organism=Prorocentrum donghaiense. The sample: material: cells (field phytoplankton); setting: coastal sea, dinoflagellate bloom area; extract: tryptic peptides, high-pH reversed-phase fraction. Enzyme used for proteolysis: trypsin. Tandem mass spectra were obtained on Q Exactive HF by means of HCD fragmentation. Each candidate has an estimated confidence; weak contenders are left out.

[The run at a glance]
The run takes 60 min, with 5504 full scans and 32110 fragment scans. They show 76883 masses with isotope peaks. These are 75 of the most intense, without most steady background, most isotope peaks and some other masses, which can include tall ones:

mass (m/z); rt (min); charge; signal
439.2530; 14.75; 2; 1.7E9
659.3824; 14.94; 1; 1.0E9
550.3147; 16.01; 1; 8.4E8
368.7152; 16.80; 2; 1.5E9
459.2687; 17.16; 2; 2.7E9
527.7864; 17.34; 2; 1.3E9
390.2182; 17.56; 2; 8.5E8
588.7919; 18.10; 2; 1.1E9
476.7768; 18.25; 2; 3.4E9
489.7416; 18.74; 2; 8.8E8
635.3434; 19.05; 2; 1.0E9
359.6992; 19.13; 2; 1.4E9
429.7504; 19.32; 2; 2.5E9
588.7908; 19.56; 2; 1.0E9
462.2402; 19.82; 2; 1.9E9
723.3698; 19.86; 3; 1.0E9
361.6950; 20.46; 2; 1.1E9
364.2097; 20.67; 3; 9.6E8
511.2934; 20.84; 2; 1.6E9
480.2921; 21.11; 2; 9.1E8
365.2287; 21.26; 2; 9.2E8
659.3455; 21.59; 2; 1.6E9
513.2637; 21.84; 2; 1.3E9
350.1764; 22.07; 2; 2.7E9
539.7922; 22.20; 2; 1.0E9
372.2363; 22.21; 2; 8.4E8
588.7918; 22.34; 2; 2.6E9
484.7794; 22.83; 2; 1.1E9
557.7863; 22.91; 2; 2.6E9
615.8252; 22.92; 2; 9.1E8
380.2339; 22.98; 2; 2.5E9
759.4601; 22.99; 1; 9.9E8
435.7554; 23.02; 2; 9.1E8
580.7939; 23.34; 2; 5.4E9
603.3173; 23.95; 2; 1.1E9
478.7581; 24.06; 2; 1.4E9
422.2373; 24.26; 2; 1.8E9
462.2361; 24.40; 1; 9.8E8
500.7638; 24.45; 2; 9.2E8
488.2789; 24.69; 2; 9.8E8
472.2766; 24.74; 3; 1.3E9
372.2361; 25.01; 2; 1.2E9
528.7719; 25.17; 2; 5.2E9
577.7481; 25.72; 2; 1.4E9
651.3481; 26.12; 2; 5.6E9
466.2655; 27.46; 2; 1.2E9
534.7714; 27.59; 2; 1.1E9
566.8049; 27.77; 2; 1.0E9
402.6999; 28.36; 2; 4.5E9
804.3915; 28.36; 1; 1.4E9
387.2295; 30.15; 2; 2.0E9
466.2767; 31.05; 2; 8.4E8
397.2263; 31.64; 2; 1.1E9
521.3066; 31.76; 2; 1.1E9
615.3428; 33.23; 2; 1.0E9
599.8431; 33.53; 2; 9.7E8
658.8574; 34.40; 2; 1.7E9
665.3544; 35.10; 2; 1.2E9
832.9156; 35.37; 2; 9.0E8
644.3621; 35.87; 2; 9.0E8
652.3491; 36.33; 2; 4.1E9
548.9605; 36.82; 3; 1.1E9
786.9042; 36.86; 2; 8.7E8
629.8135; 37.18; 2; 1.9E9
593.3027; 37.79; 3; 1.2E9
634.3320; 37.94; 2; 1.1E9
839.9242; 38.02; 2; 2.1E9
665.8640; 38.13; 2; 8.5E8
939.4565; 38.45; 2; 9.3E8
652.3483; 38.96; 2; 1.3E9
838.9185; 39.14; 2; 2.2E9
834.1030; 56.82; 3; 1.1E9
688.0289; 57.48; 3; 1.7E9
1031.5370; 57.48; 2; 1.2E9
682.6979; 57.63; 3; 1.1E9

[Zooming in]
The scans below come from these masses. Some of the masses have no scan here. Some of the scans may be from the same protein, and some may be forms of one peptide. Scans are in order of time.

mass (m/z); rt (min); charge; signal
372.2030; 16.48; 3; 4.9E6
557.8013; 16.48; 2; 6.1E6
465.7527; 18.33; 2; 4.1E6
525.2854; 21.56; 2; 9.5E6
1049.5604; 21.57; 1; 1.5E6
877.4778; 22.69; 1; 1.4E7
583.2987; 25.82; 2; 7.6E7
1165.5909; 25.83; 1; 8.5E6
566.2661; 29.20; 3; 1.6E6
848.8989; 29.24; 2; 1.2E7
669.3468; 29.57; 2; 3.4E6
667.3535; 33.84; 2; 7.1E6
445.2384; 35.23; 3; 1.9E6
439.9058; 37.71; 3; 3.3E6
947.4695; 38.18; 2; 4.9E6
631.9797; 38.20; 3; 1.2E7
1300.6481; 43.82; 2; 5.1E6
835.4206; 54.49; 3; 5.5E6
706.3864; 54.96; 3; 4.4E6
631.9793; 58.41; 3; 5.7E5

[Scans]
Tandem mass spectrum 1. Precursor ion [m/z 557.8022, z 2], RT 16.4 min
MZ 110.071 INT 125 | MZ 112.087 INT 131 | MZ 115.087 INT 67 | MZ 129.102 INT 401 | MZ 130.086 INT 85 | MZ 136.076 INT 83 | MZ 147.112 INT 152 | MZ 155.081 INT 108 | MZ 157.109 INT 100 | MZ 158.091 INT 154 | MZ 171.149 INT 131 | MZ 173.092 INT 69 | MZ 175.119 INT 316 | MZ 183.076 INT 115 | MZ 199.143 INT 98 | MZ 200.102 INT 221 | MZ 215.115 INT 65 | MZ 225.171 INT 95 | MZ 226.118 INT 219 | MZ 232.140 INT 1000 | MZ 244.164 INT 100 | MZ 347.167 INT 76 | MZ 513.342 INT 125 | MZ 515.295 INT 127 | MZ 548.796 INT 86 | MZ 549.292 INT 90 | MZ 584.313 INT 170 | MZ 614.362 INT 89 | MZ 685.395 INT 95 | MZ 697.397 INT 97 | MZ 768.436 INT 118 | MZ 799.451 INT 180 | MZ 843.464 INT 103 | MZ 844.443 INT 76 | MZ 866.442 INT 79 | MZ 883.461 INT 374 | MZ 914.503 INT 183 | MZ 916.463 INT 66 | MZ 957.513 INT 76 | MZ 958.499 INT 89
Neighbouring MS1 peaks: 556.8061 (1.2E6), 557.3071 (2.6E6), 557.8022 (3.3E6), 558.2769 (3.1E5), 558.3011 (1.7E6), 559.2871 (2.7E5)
Ion assignments:
m/z 112.087: imm(R-17)
m/z 157.109: y1-18
m/z 158.091: y1-17
m/z 175.119: y1
m/z 215.115: y2-17
m/z 232.140: y2
m/z 347.167: y3
m/z 548.796: p-18^2
m/z 549.292: p-17^2
m/z 584.313: b5
m/z 697.397: b6
m/z 768.436: b7
m/z 866.442: b8-17
m/z 883.461: b8
m/z 958.499: y9
Sequence: RLNAEIAN[Deamidated]GR (99%)

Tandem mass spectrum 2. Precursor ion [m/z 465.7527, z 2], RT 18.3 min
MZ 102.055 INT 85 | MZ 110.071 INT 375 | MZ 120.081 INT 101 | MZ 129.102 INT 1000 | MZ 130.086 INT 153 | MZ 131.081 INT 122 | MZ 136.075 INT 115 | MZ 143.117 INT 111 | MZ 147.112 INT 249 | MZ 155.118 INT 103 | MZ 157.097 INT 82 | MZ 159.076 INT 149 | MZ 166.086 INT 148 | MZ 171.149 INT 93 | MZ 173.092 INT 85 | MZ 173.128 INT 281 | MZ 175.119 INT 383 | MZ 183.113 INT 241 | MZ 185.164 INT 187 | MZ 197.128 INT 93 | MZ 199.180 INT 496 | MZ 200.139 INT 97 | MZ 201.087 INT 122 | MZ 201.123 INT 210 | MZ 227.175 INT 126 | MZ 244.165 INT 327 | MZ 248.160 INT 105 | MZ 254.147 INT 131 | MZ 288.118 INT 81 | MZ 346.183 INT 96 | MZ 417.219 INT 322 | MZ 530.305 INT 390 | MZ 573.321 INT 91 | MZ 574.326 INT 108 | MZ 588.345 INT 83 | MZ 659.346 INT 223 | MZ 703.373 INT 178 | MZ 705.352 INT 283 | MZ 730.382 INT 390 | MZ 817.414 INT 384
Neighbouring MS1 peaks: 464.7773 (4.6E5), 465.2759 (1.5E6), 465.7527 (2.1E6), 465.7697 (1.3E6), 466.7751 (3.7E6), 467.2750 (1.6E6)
Ion assignments:
m/z 102.055: imm(E)
m/z 131.081: internal-SA-28
m/z 159.076: internal-SA
m/z 173.092: internal-AE-28
m/z 173.128: a2
m/z 175.119: y1
m/z 183.113: b2-18
m/z 201.087: internal-AE
m/z 201.123: b2
m/z 244.165: a3
m/z 254.147: b3-18
m/z 288.118: internal-SAE
m/z 346.183: y3
m/z 417.219: y4
m/z 530.305: y5
m/z 659.346: y6
m/z 730.382: y7
m/z 817.414: y8
Sequence: LSAEIANGR (98%)

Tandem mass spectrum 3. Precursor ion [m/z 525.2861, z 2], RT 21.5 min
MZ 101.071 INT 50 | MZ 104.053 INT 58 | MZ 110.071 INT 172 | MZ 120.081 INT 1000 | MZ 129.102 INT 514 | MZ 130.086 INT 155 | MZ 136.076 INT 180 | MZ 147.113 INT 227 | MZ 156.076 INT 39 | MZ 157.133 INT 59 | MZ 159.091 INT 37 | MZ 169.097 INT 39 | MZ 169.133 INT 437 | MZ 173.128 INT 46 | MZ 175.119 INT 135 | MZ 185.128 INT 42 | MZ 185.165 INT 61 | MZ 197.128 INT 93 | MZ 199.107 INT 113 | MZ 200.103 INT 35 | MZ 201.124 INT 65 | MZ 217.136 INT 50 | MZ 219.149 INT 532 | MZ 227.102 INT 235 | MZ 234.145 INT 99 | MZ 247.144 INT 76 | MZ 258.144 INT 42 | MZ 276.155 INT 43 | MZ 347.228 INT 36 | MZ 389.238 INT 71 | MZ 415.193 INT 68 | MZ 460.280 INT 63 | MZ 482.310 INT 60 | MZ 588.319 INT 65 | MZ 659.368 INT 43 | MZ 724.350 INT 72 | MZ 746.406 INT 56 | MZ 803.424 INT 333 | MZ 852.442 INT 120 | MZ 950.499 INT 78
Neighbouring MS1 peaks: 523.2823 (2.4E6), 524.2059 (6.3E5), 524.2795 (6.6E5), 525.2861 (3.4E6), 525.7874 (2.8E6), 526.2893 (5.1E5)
Ion assignments:
m/z 101.071: imm(Q)
m/z 120.081: imm(F)
m/z 129.102: y1-18
m/z 130.086: y1-17
m/z 147.113: y1
m/z 157.133: internal-AI-28
m/z 185.128: internal-AI
m/z 200.103: internal-AQ
m/z 219.149: a2
m/z 247.144: b2
m/z 258.144: y2-18
m/z 276.155: y2
m/z 389.238: y3
m/z 460.280: y4
m/z 659.368: y6
m/z 746.406: y7
m/z 803.424: y8
m/z 950.499: y9
Sequence: VFGSAQAIEK (99%)

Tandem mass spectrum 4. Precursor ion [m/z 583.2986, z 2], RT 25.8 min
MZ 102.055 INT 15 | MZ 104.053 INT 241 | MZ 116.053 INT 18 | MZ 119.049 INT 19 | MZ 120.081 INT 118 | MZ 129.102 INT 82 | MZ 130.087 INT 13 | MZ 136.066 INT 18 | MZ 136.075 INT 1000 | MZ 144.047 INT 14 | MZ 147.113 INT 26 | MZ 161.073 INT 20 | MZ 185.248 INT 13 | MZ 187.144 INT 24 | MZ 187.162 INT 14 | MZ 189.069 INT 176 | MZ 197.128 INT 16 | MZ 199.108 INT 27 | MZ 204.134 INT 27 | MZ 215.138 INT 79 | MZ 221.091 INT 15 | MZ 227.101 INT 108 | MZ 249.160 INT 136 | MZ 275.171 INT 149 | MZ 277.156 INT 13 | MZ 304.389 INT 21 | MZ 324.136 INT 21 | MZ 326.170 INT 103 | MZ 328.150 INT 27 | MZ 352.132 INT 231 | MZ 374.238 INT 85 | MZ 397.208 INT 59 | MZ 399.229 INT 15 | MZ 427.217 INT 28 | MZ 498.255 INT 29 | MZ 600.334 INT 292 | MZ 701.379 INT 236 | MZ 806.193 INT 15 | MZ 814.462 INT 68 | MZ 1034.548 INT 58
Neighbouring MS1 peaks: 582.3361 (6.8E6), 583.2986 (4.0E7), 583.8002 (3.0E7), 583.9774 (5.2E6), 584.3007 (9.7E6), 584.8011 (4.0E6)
Ion assignments:
m/z 102.055: imm(E)
m/z 104.053: imm(M)
m/z 129.102: y1-18
m/z 130.087: y1-17
m/z 136.075: imm(Y)
m/z 147.113: y1
m/z 161.073: a2
m/z 187.144: internal-IT-28
m/z 189.069: b2
m/z 197.128: internal-IT-18
m/z 199.108: internal-TP
m/z 204.134: y2
m/z 215.138: internal-IT
m/z 221.091: internal-GY
m/z 227.101: internal-PE
m/z 249.160: internal-YI-28
m/z 275.171: y3
m/z 277.156: internal-YI
m/z 324.136: a3
m/z 326.170: internal-PEV
m/z 328.150: internal-TPE
m/z 352.132: b3
m/z 374.238: y4
m/z 397.208: internal-PEVA
m/z 399.229: y8-17^2
m/z 427.217: internal-TPEV
m/z 600.334: y6
m/z 701.379: y7
m/z 814.462: y8
m/z 1034.548: y10
Sequence: MGYITPEVAGK (99%)

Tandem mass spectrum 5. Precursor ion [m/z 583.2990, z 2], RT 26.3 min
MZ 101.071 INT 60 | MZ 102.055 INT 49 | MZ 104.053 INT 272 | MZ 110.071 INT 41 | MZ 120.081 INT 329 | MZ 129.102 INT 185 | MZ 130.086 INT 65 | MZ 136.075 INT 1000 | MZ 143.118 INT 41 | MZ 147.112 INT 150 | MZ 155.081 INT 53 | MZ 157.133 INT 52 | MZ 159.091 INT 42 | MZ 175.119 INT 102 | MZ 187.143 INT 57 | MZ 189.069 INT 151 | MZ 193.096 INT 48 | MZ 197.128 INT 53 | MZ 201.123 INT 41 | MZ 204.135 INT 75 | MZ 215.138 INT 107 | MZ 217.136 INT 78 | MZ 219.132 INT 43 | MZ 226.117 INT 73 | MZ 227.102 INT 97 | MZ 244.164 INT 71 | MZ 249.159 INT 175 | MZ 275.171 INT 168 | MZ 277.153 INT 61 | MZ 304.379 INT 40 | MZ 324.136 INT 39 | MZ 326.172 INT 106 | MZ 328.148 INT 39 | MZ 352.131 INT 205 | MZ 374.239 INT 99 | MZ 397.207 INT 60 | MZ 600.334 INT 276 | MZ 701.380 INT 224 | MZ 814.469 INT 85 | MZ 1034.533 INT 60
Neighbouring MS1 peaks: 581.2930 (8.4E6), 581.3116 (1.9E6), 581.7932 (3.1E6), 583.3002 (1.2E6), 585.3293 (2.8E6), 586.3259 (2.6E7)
Same precursor as scan 4. Shared peaks include scan 4's b3, y1, y2, y3, y4, y6, y7 and y8.
Ion assignments:
m/z 102.055: imm(E)
m/z 104.053: imm(M)
m/z 129.102: y1-18
m/z 130.086: y1-17
m/z 136.075: imm(Y)
m/z 147.112: y1
m/z 187.143: internal-IT-28
m/z 189.069: b2
m/z 197.128: internal-IT-18
m/z 204.135: y2
m/z 215.138: internal-IT
m/z 227.102: internal-PE
m/z 249.159: internal-YI-28
m/z 275.171: y3
m/z 277.153: internal-YI
m/z 324.136: a3
m/z 326.172: internal-PEV
m/z 328.148: internal-TPE
m/z 352.131: b3
m/z 374.239: y4
m/z 397.207: internal-PEVA
m/z 600.334: y6
m/z 701.380: y7
m/z 814.469: y8
Sequence: MGYITPEVAGK (99%)

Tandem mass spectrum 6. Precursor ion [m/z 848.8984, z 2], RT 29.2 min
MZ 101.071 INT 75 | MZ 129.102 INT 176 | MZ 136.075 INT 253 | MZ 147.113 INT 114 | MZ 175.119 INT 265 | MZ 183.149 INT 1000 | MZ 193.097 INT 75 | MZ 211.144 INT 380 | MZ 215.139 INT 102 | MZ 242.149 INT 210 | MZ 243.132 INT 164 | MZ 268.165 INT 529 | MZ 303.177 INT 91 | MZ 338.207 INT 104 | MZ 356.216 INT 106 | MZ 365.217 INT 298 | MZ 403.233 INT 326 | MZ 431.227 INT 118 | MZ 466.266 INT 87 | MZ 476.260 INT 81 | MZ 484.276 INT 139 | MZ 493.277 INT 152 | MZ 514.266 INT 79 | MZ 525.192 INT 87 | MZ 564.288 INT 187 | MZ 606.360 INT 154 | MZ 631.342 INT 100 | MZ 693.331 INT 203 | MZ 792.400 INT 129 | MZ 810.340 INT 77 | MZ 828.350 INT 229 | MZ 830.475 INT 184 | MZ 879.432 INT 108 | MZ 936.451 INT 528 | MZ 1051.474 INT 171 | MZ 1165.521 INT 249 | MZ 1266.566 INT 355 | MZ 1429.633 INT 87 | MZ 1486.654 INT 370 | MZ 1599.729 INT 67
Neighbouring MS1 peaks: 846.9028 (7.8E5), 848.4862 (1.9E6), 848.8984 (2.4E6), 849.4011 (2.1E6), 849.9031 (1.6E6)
Ion assignments:
m/z 101.071: imm(Q)
m/z 136.075: imm(Y)
m/z 175.119: y1
m/z 183.149: a2
m/z 211.144: b2
m/z 268.165: b3
m/z 303.177: y2
m/z 403.233: a4
m/z 431.227: b4
m/z 514.266: b5-18
m/z 564.288: y4
m/z 693.331: y5
m/z 792.400: y6
m/z 879.432: y7
m/z 936.451: y8
m/z 1051.474: y9
m/z 1165.521: y10
m/z 1266.566: y11
m/z 1429.633: y12
m/z 1486.654: y13
m/z 1599.729: y14
Sequence: PLGYTNDGSVENFQR (99%)

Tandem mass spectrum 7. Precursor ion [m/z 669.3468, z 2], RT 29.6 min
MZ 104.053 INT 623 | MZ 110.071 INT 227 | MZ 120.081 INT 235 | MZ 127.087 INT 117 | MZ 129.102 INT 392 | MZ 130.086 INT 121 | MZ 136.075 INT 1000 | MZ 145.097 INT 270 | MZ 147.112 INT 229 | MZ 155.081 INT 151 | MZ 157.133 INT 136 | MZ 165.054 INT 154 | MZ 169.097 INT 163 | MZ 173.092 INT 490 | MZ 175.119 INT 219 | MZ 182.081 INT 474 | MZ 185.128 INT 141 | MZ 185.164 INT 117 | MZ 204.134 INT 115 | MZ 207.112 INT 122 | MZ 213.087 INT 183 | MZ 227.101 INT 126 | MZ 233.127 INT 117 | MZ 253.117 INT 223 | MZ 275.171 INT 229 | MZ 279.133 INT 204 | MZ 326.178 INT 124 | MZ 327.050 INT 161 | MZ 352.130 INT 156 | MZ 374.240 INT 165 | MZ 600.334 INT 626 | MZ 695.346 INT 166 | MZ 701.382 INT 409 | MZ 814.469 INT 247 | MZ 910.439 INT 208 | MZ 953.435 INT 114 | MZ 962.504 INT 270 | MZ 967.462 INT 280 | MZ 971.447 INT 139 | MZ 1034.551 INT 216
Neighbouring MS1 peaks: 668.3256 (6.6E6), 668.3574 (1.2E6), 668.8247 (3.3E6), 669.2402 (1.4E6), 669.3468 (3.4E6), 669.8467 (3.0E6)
Against scan 5, this peptide measures about 172.10 Da heavier. Recurring here: scan 5's y1, y2, y3, y4, y6, y7 and y8.
Ion assignments:
m/z 104.053: imm(M)
m/z 129.102: y1-18
m/z 130.086: y1-17
m/z 136.075: imm(Y)
m/z 145.097: a2
m/z 147.112: y1
m/z 155.081: b2-18
m/z 173.092: b2
m/z 204.134: y2
m/z 227.101: internal-PE
m/z 275.171: y3
m/z 352.130: internal-MGY
m/z 374.240: y4
m/z 600.334: y6
m/z 701.382: y7
m/z 814.469: y8
m/z 1034.551: y10
Sequence: ATMGYITPEVAGK (90%)

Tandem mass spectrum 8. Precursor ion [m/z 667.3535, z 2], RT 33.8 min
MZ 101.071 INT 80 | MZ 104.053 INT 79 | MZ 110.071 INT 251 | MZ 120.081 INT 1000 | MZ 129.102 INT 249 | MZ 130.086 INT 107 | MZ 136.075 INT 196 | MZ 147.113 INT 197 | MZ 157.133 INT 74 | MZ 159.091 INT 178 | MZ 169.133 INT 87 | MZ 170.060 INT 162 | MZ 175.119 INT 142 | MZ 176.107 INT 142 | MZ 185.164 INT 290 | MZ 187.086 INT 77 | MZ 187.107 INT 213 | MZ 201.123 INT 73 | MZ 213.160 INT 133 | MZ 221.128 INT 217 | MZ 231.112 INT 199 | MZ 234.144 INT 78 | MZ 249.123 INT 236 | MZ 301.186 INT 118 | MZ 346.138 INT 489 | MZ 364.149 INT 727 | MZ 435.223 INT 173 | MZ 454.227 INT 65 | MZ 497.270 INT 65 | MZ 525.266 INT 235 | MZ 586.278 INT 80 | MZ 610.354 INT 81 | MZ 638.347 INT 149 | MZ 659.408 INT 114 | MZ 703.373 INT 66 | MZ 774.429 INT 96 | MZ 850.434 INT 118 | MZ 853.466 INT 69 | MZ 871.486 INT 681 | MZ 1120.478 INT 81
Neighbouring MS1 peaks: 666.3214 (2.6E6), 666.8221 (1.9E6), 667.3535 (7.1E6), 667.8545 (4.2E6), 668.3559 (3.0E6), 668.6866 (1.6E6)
Ion assignments:
m/z 129.102: y1-18
m/z 130.086: y1-17
m/z 136.075: imm(Y)
m/z 147.113: y1
m/z 234.144: y2
m/z 659.408: y7
m/z 774.429: y8
m/z 871.486: y9
Sequence: YADIPN[Deamidated]GLAALSK (45%) / YADIPN[Deamidated]GLAAISK (45%)
The I/L forms fit the peaks equally well.

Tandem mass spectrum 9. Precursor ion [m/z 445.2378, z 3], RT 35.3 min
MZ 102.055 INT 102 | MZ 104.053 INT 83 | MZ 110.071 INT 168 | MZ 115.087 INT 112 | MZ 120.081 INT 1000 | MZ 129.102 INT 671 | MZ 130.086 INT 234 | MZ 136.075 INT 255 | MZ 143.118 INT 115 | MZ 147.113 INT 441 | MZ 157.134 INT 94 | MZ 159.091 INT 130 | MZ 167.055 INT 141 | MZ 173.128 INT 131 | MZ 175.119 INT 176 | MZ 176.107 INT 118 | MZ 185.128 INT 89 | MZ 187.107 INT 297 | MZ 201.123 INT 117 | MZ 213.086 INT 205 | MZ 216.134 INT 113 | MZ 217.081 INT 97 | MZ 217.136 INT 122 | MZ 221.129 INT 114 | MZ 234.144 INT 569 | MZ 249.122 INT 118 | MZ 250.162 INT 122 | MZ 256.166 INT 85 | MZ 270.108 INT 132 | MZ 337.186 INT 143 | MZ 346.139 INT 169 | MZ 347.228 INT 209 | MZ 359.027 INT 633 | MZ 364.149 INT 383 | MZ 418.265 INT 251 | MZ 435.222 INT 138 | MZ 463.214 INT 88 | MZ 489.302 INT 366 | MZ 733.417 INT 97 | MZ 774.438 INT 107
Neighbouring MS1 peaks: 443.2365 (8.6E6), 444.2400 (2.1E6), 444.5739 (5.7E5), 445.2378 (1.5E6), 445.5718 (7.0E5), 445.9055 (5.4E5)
Ion assignments:
m/z 129.102: y1-18
m/z 130.086: y1-17
m/z 136.075: imm(Y)
m/z 147.113: y1
m/z 201.123: y4-17^2
m/z 216.134: y2-18
m/z 234.144: y2
m/z 256.166: internal-LAA
m/z 270.108: internal-PN[Deamidated]G
m/z 347.228: y3
m/z 418.265: y4
m/z 435.222: a4
m/z 463.214: b4
m/z 489.302: y5
m/z 774.438: y8
Sequence: YADIPN[Deamidated]GLAALSK (50%) / YADIPN[Deamidated]GLAAISK (50%)
The I/L forms fit the peaks equally well.

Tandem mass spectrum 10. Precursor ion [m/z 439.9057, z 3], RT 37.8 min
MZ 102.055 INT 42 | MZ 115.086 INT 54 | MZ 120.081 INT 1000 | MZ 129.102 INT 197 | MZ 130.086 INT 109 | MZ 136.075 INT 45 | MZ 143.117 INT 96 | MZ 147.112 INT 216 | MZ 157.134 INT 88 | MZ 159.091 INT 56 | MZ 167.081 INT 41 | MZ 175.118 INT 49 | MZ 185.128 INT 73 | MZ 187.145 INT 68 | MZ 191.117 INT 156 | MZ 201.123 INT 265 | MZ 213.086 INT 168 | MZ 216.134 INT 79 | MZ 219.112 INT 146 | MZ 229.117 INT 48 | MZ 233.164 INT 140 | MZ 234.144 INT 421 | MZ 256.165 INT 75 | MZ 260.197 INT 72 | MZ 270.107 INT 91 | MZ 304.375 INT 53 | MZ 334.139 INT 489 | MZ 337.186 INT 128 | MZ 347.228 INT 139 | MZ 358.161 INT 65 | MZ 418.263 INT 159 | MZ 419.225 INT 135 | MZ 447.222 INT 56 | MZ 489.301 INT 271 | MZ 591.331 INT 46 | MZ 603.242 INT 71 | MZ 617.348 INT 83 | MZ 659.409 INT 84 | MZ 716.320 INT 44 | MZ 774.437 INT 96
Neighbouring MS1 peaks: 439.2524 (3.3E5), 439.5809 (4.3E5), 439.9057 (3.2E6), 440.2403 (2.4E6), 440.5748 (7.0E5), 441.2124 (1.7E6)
Ion assignments:
m/z 120.081: imm(F)
m/z 129.102: y1-18
m/z 130.086: y1-17
m/z 147.112: y1
m/z 157.134: internal-LA-28
m/z 185.128: internal-LA
m/z 191.117: a2
m/z 201.123: y4-17^2
m/z 213.086: internal-PN[Deamidated]
m/z 216.134: y2-18
m/z 219.112: b2
m/z 229.117: internal-DI
m/z 234.144: y2
m/z 256.165: internal-LAA
m/z 270.107: internal-PN[Deamidated]G
m/z 334.139: b3
m/z 347.228: y3
m/z 418.263: y4
m/z 419.225: a4
m/z 447.222: b4
m/z 489.301: y5
m/z 659.409: y7
m/z 716.320: b7
m/z 774.437: y8
Sequence: FADIPN[Deamidated]GLAAISK (50%) / FADIPN[Deamidated]GLAALSK (50%)
The I/L forms fit the peaks equally well.

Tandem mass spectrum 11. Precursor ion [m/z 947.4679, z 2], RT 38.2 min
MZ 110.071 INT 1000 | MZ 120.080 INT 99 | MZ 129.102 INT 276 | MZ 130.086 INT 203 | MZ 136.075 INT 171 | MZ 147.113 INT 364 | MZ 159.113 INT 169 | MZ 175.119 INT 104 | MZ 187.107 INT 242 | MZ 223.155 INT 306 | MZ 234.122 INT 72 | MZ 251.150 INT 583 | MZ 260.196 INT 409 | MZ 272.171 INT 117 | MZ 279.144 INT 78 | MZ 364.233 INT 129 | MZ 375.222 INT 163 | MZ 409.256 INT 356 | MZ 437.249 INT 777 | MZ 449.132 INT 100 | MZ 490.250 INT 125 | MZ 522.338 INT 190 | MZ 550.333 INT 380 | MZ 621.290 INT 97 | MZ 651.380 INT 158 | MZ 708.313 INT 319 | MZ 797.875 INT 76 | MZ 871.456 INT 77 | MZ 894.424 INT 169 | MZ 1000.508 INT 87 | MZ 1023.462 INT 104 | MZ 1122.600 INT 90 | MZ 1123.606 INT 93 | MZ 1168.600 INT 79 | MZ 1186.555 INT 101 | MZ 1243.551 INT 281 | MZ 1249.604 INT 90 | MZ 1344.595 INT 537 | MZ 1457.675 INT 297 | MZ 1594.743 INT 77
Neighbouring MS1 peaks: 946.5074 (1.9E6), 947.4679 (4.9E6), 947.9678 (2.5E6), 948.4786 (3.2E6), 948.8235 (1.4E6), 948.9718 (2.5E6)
Ion assignments:
m/z 110.071: imm(H)
m/z 129.102: y1-18
m/z 130.086: y1-17
m/z 136.075: imm(Y)
m/z 147.113: y1
m/z 159.113: a2
m/z 187.107: b2
m/z 223.155: internal-LH-28
m/z 251.150: internal-LH
m/z 260.196: y2
m/z 364.233: internal-LHL
m/z 375.222: y3
m/z 409.256: a4
m/z 437.249: b4
m/z 449.132: internal-SMDD
m/z 490.250: y4
m/z 522.338: a5
m/z 550.333: b5
m/z 621.290: y5
m/z 651.380: b6
m/z 797.875: y14^2
m/z 871.456: b8
m/z 894.424: y8
m/z 1000.508: b9
m/z 1023.462: y9
m/z 1168.600: b11-18
m/z 1243.551: y11
m/z 1344.595: y12
m/z 1457.675: y13
m/z 1594.743: y14
Sequence: SVLHLTGYESVSMDDLK (99%)

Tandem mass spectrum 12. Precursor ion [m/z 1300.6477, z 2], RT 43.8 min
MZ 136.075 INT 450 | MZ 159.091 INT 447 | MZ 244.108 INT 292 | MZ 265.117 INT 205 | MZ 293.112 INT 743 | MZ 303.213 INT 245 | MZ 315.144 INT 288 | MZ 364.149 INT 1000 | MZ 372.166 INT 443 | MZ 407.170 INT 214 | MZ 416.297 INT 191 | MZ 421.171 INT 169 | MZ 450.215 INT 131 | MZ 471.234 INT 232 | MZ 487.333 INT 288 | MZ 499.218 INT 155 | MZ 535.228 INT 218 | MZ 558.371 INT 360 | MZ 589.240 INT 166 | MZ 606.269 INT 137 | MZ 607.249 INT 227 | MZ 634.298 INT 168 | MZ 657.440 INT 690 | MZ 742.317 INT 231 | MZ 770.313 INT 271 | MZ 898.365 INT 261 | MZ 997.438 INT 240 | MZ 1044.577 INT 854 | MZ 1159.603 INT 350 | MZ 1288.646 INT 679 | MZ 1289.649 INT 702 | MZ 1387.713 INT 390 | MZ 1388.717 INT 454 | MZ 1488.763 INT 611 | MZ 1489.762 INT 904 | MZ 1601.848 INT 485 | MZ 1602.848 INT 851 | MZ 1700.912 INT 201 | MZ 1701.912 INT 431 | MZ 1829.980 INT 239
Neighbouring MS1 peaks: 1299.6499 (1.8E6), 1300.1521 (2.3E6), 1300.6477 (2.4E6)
Ion assignments:
m/z 136.075: imm(Y)
m/z 159.091: imm(W)
m/z 244.108: internal-GW
m/z 265.117: a2
m/z 293.112: b2
m/z 303.213: y2
m/z 315.144: internal-WQ
m/z 364.149: b3
m/z 372.166: internal-GWQ
m/z 407.170: internal-YGW
m/z 416.297: y3
m/z 421.171: internal-EAYG
m/z 471.234: internal-GWQV
m/z 487.333: y4
m/z 535.228: internal-YGWQ
m/z 558.371: y5
m/z 657.440: y6
m/z 742.317: a6
m/z 770.313: b6
m/z 898.365: b7
m/z 997.438: b8
m/z 1044.577: y10
m/z 1159.603: y11
m/z 1288.646: y12
m/z 1289.649: y12 13C
m/z 1387.713: y13
m/z 1388.717: y13 13C
m/z 1488.763: y14
m/z 1489.762: y14 13C
m/z 1601.848: y15
m/z 1602.848: y15 13C
m/z 1700.912: y16
m/z 1701.912: y16 13C
Sequence: YEAYGWQVLTVEDGNTDVAALRK picked at isotope +2 (99%)

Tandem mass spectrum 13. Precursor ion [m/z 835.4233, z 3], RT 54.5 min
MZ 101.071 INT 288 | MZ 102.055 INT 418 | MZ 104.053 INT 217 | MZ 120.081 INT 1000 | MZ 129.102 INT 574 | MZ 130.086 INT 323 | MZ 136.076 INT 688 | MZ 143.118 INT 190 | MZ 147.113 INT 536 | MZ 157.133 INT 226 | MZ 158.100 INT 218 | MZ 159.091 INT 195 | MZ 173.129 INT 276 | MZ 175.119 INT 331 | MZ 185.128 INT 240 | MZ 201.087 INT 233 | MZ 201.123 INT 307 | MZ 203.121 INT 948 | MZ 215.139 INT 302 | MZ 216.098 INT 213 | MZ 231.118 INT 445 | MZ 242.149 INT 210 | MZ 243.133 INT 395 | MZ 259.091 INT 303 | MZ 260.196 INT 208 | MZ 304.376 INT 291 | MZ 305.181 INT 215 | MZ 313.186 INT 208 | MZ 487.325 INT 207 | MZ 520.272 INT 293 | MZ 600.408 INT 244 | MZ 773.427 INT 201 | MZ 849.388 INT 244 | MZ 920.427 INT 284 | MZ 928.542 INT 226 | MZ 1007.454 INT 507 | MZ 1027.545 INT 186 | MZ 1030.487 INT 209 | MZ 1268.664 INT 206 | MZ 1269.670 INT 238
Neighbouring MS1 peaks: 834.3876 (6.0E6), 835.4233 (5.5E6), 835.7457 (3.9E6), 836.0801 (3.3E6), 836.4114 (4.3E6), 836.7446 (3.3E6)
Ion assignments:
m/z 102.055: a1
m/z 129.102: y1-18
m/z 130.086: y1-17
m/z 147.113: y1
m/z 201.123: y2-17
m/z 216.098: internal-SGA
m/z 259.091: b2
m/z 305.181: y3
m/z 520.272: y6
m/z 849.388: y9
m/z 1027.545: b9
Sequence: EELE[Methyl]AIEKAIDILSSDDVSGASAK (10%) / EELEAIE[Methyl]KAIDILSSDDVSGASAK (10%) / EELEAIEK[Methyl]AIDILSSDDVSGASAK (5%) / EELEAIEKAID[Methyl]ILSSDDVSGASAK (5%) / other (70%)
Same sequence; the site is what is uncertain.

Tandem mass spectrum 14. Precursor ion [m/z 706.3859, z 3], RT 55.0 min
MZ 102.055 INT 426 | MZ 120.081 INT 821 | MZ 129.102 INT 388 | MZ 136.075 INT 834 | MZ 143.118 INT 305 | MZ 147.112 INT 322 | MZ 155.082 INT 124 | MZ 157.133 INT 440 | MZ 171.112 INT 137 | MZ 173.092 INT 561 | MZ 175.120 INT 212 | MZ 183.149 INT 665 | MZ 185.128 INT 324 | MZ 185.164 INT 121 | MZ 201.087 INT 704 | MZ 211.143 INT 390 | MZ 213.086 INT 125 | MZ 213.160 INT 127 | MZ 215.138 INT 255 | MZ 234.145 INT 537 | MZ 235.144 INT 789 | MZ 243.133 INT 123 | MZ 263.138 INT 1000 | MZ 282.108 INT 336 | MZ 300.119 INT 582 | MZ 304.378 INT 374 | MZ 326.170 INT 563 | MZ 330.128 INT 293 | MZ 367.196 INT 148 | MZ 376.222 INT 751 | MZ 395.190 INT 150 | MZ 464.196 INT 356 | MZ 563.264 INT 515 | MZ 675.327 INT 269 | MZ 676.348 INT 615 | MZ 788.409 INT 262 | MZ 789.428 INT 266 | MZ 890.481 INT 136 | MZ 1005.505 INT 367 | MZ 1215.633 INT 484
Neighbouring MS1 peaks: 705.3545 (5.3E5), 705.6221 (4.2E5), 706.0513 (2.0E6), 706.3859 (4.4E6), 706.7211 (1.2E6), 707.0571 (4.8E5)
Ion assignments:
m/z 129.102: y1-18
m/z 136.075: imm(Y)
m/z 147.112: y1
m/z 183.149: internal-LP-28
m/z 185.164: internal-VI-28
m/z 211.143: internal-LP
m/z 213.086: internal-PD
m/z 213.160: internal-VI
m/z 215.138: internal-TL
m/z 234.145: y2
m/z 235.144: a2
m/z 263.138: b2
m/z 282.108: internal-PDS-18
m/z 300.119: internal-PDS
m/z 326.170: internal-LPD
m/z 330.128: internal-VDD
m/z 376.222: b3
m/z 464.196: y4
m/z 563.264: y5
m/z 676.348: y6
m/z 788.409: b7
m/z 789.428: y7
m/z 890.481: y8
m/z 1005.505: y9
m/z 1215.633: y11
Sequence: YVILPDSIPLDTLLVDDSK picked at isotope +1 (99%)

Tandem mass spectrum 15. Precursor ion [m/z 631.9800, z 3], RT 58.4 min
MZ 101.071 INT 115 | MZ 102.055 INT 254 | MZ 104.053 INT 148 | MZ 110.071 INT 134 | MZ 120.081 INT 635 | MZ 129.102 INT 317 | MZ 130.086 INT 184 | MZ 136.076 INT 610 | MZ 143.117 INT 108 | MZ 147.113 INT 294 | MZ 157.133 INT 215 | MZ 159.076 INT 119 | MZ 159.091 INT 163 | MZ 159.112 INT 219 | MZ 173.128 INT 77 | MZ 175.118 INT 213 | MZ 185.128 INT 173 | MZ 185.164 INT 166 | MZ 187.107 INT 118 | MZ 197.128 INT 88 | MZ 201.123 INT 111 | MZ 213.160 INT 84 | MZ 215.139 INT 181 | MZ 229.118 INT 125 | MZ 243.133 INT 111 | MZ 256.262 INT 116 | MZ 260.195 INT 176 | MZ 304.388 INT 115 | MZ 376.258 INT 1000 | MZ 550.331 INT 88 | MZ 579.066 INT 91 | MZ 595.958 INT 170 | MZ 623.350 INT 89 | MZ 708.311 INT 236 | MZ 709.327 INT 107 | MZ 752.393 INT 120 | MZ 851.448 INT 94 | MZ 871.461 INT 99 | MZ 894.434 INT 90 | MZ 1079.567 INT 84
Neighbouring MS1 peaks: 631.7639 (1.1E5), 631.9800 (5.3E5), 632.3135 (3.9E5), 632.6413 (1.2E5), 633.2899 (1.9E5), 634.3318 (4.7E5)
Same neutral mass as scan 11, in a different charge state, but 20 min later. Recurring here: that scan's b2, b5, b8, y1, y2 and y8.
Ion assignments:
m/z 102.055: imm(E)
m/z 104.053: imm(M)
m/z 110.071: imm(H)
m/z 129.102: y1-18
m/z 130.086: y1-17
m/z 136.076: imm(Y)
m/z 147.113: y1
m/z 159.112: a2
m/z 187.107: b2
m/z 260.195: y2
m/z 550.331: b5
m/z 708.311: y6
m/z 871.461: b8
m/z 894.434: y8
Sequence: SVLHLTGYESVSMDDLK (90%)

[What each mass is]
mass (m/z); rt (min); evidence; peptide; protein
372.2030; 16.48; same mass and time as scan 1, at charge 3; RLNAEIAN[Deamidated]GR; Uncharacterized protein (A0ABN9QZ43)
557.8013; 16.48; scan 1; RLNAEIAN[Deamidated]GR; Uncharacterized protein (A0ABN9QZ43)
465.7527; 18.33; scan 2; LSAEIANGR; Uncharacterized protein (A0ABN9QZ43)
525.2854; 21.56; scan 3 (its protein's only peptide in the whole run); VFGSAQAIEK; K Homology domain-containing protein (A0ABN9W9C3) (rests on one peptide)
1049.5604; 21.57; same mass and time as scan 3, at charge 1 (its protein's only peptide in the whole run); VFGSAQAIEK; K Homology domain-containing protein (A0ABN9W9C3) (rests on one peptide)
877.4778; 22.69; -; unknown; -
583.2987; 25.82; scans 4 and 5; MGYITPEVAGK; Uncharacterized protein (A0ABN9QZ43)
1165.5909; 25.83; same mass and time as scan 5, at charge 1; MGYITPEVAGK; Uncharacterized protein (A0ABN9QZ43)
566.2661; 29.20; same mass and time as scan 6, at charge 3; PLGYTNDGSVENFQR; Uncharacterized protein (A0ABN9QZ43)
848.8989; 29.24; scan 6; PLGYTNDGSVENFQR; Uncharacterized protein (A0ABN9QZ43)
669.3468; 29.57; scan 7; ATMGYITPEVAGK; Uncharacterized protein (A0ABN9QZ43)
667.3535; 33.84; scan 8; YADIPN[Deamidated]GLAALSK (I or L uncertain); Uncharacterized protein (A0ABN9QZ43)
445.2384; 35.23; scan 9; YADIPN[Deamidated]GLAALSK (I or L uncertain); Uncharacterized protein (A0ABN9QZ43)
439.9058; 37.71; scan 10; FADIPN[Deamidated]GLAAISK (I or L uncertain); Uncharacterized protein (A0ABN9QZ43)
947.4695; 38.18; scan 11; SVLHLTGYESVSMDDLK; transketolase (A0ABN9RHA0)
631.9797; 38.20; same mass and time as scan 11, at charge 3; SVLHLTGYESVSMDDLK; transketolase (A0ABN9RHA0)
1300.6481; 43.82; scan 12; YEAYGWQVLTVEDGNTDVAALRK picked at isotope +2; transketolase (A0ABN9RHA0)
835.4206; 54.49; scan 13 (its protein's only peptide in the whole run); EELE[Methyl]AIEKAIDILSSDDVSGASAK (only a guess); Uncharacterized protein (A0ABN9QXW3), if the peptide is right (rests on one peptide)
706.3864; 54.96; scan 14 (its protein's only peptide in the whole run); YVILPDSIPLDTLLVDDSK picked at isotope +1; Sm domain-containing protein (A0ABN9UIC6) (rests on one peptide)
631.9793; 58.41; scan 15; SVLHLTGYESVSMDDLK; transketolase (A0ABN9RHA0)

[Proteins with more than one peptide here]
- Scans 1, 2, 4, 5, 6, 7, 8, 9 and 10: 7 peptides of Uncharacterized protein (PCOR1329_LOCUS16203, A0ABN9QZ43, Prorocentrum cordatum). These scans cover residues 518-530, 669-681, 694-706, 757-766, 996-1010 and 1287-1295 of its 1681 residues.
- Scans 11, 12 and 15: 2 peptides of transketolase (PCOR1329_LOCUS19840, A0ABN9RHA0, Prorocentrum cordatum). These scans cover residues 176-198 and 907-923 of its 1507 residues.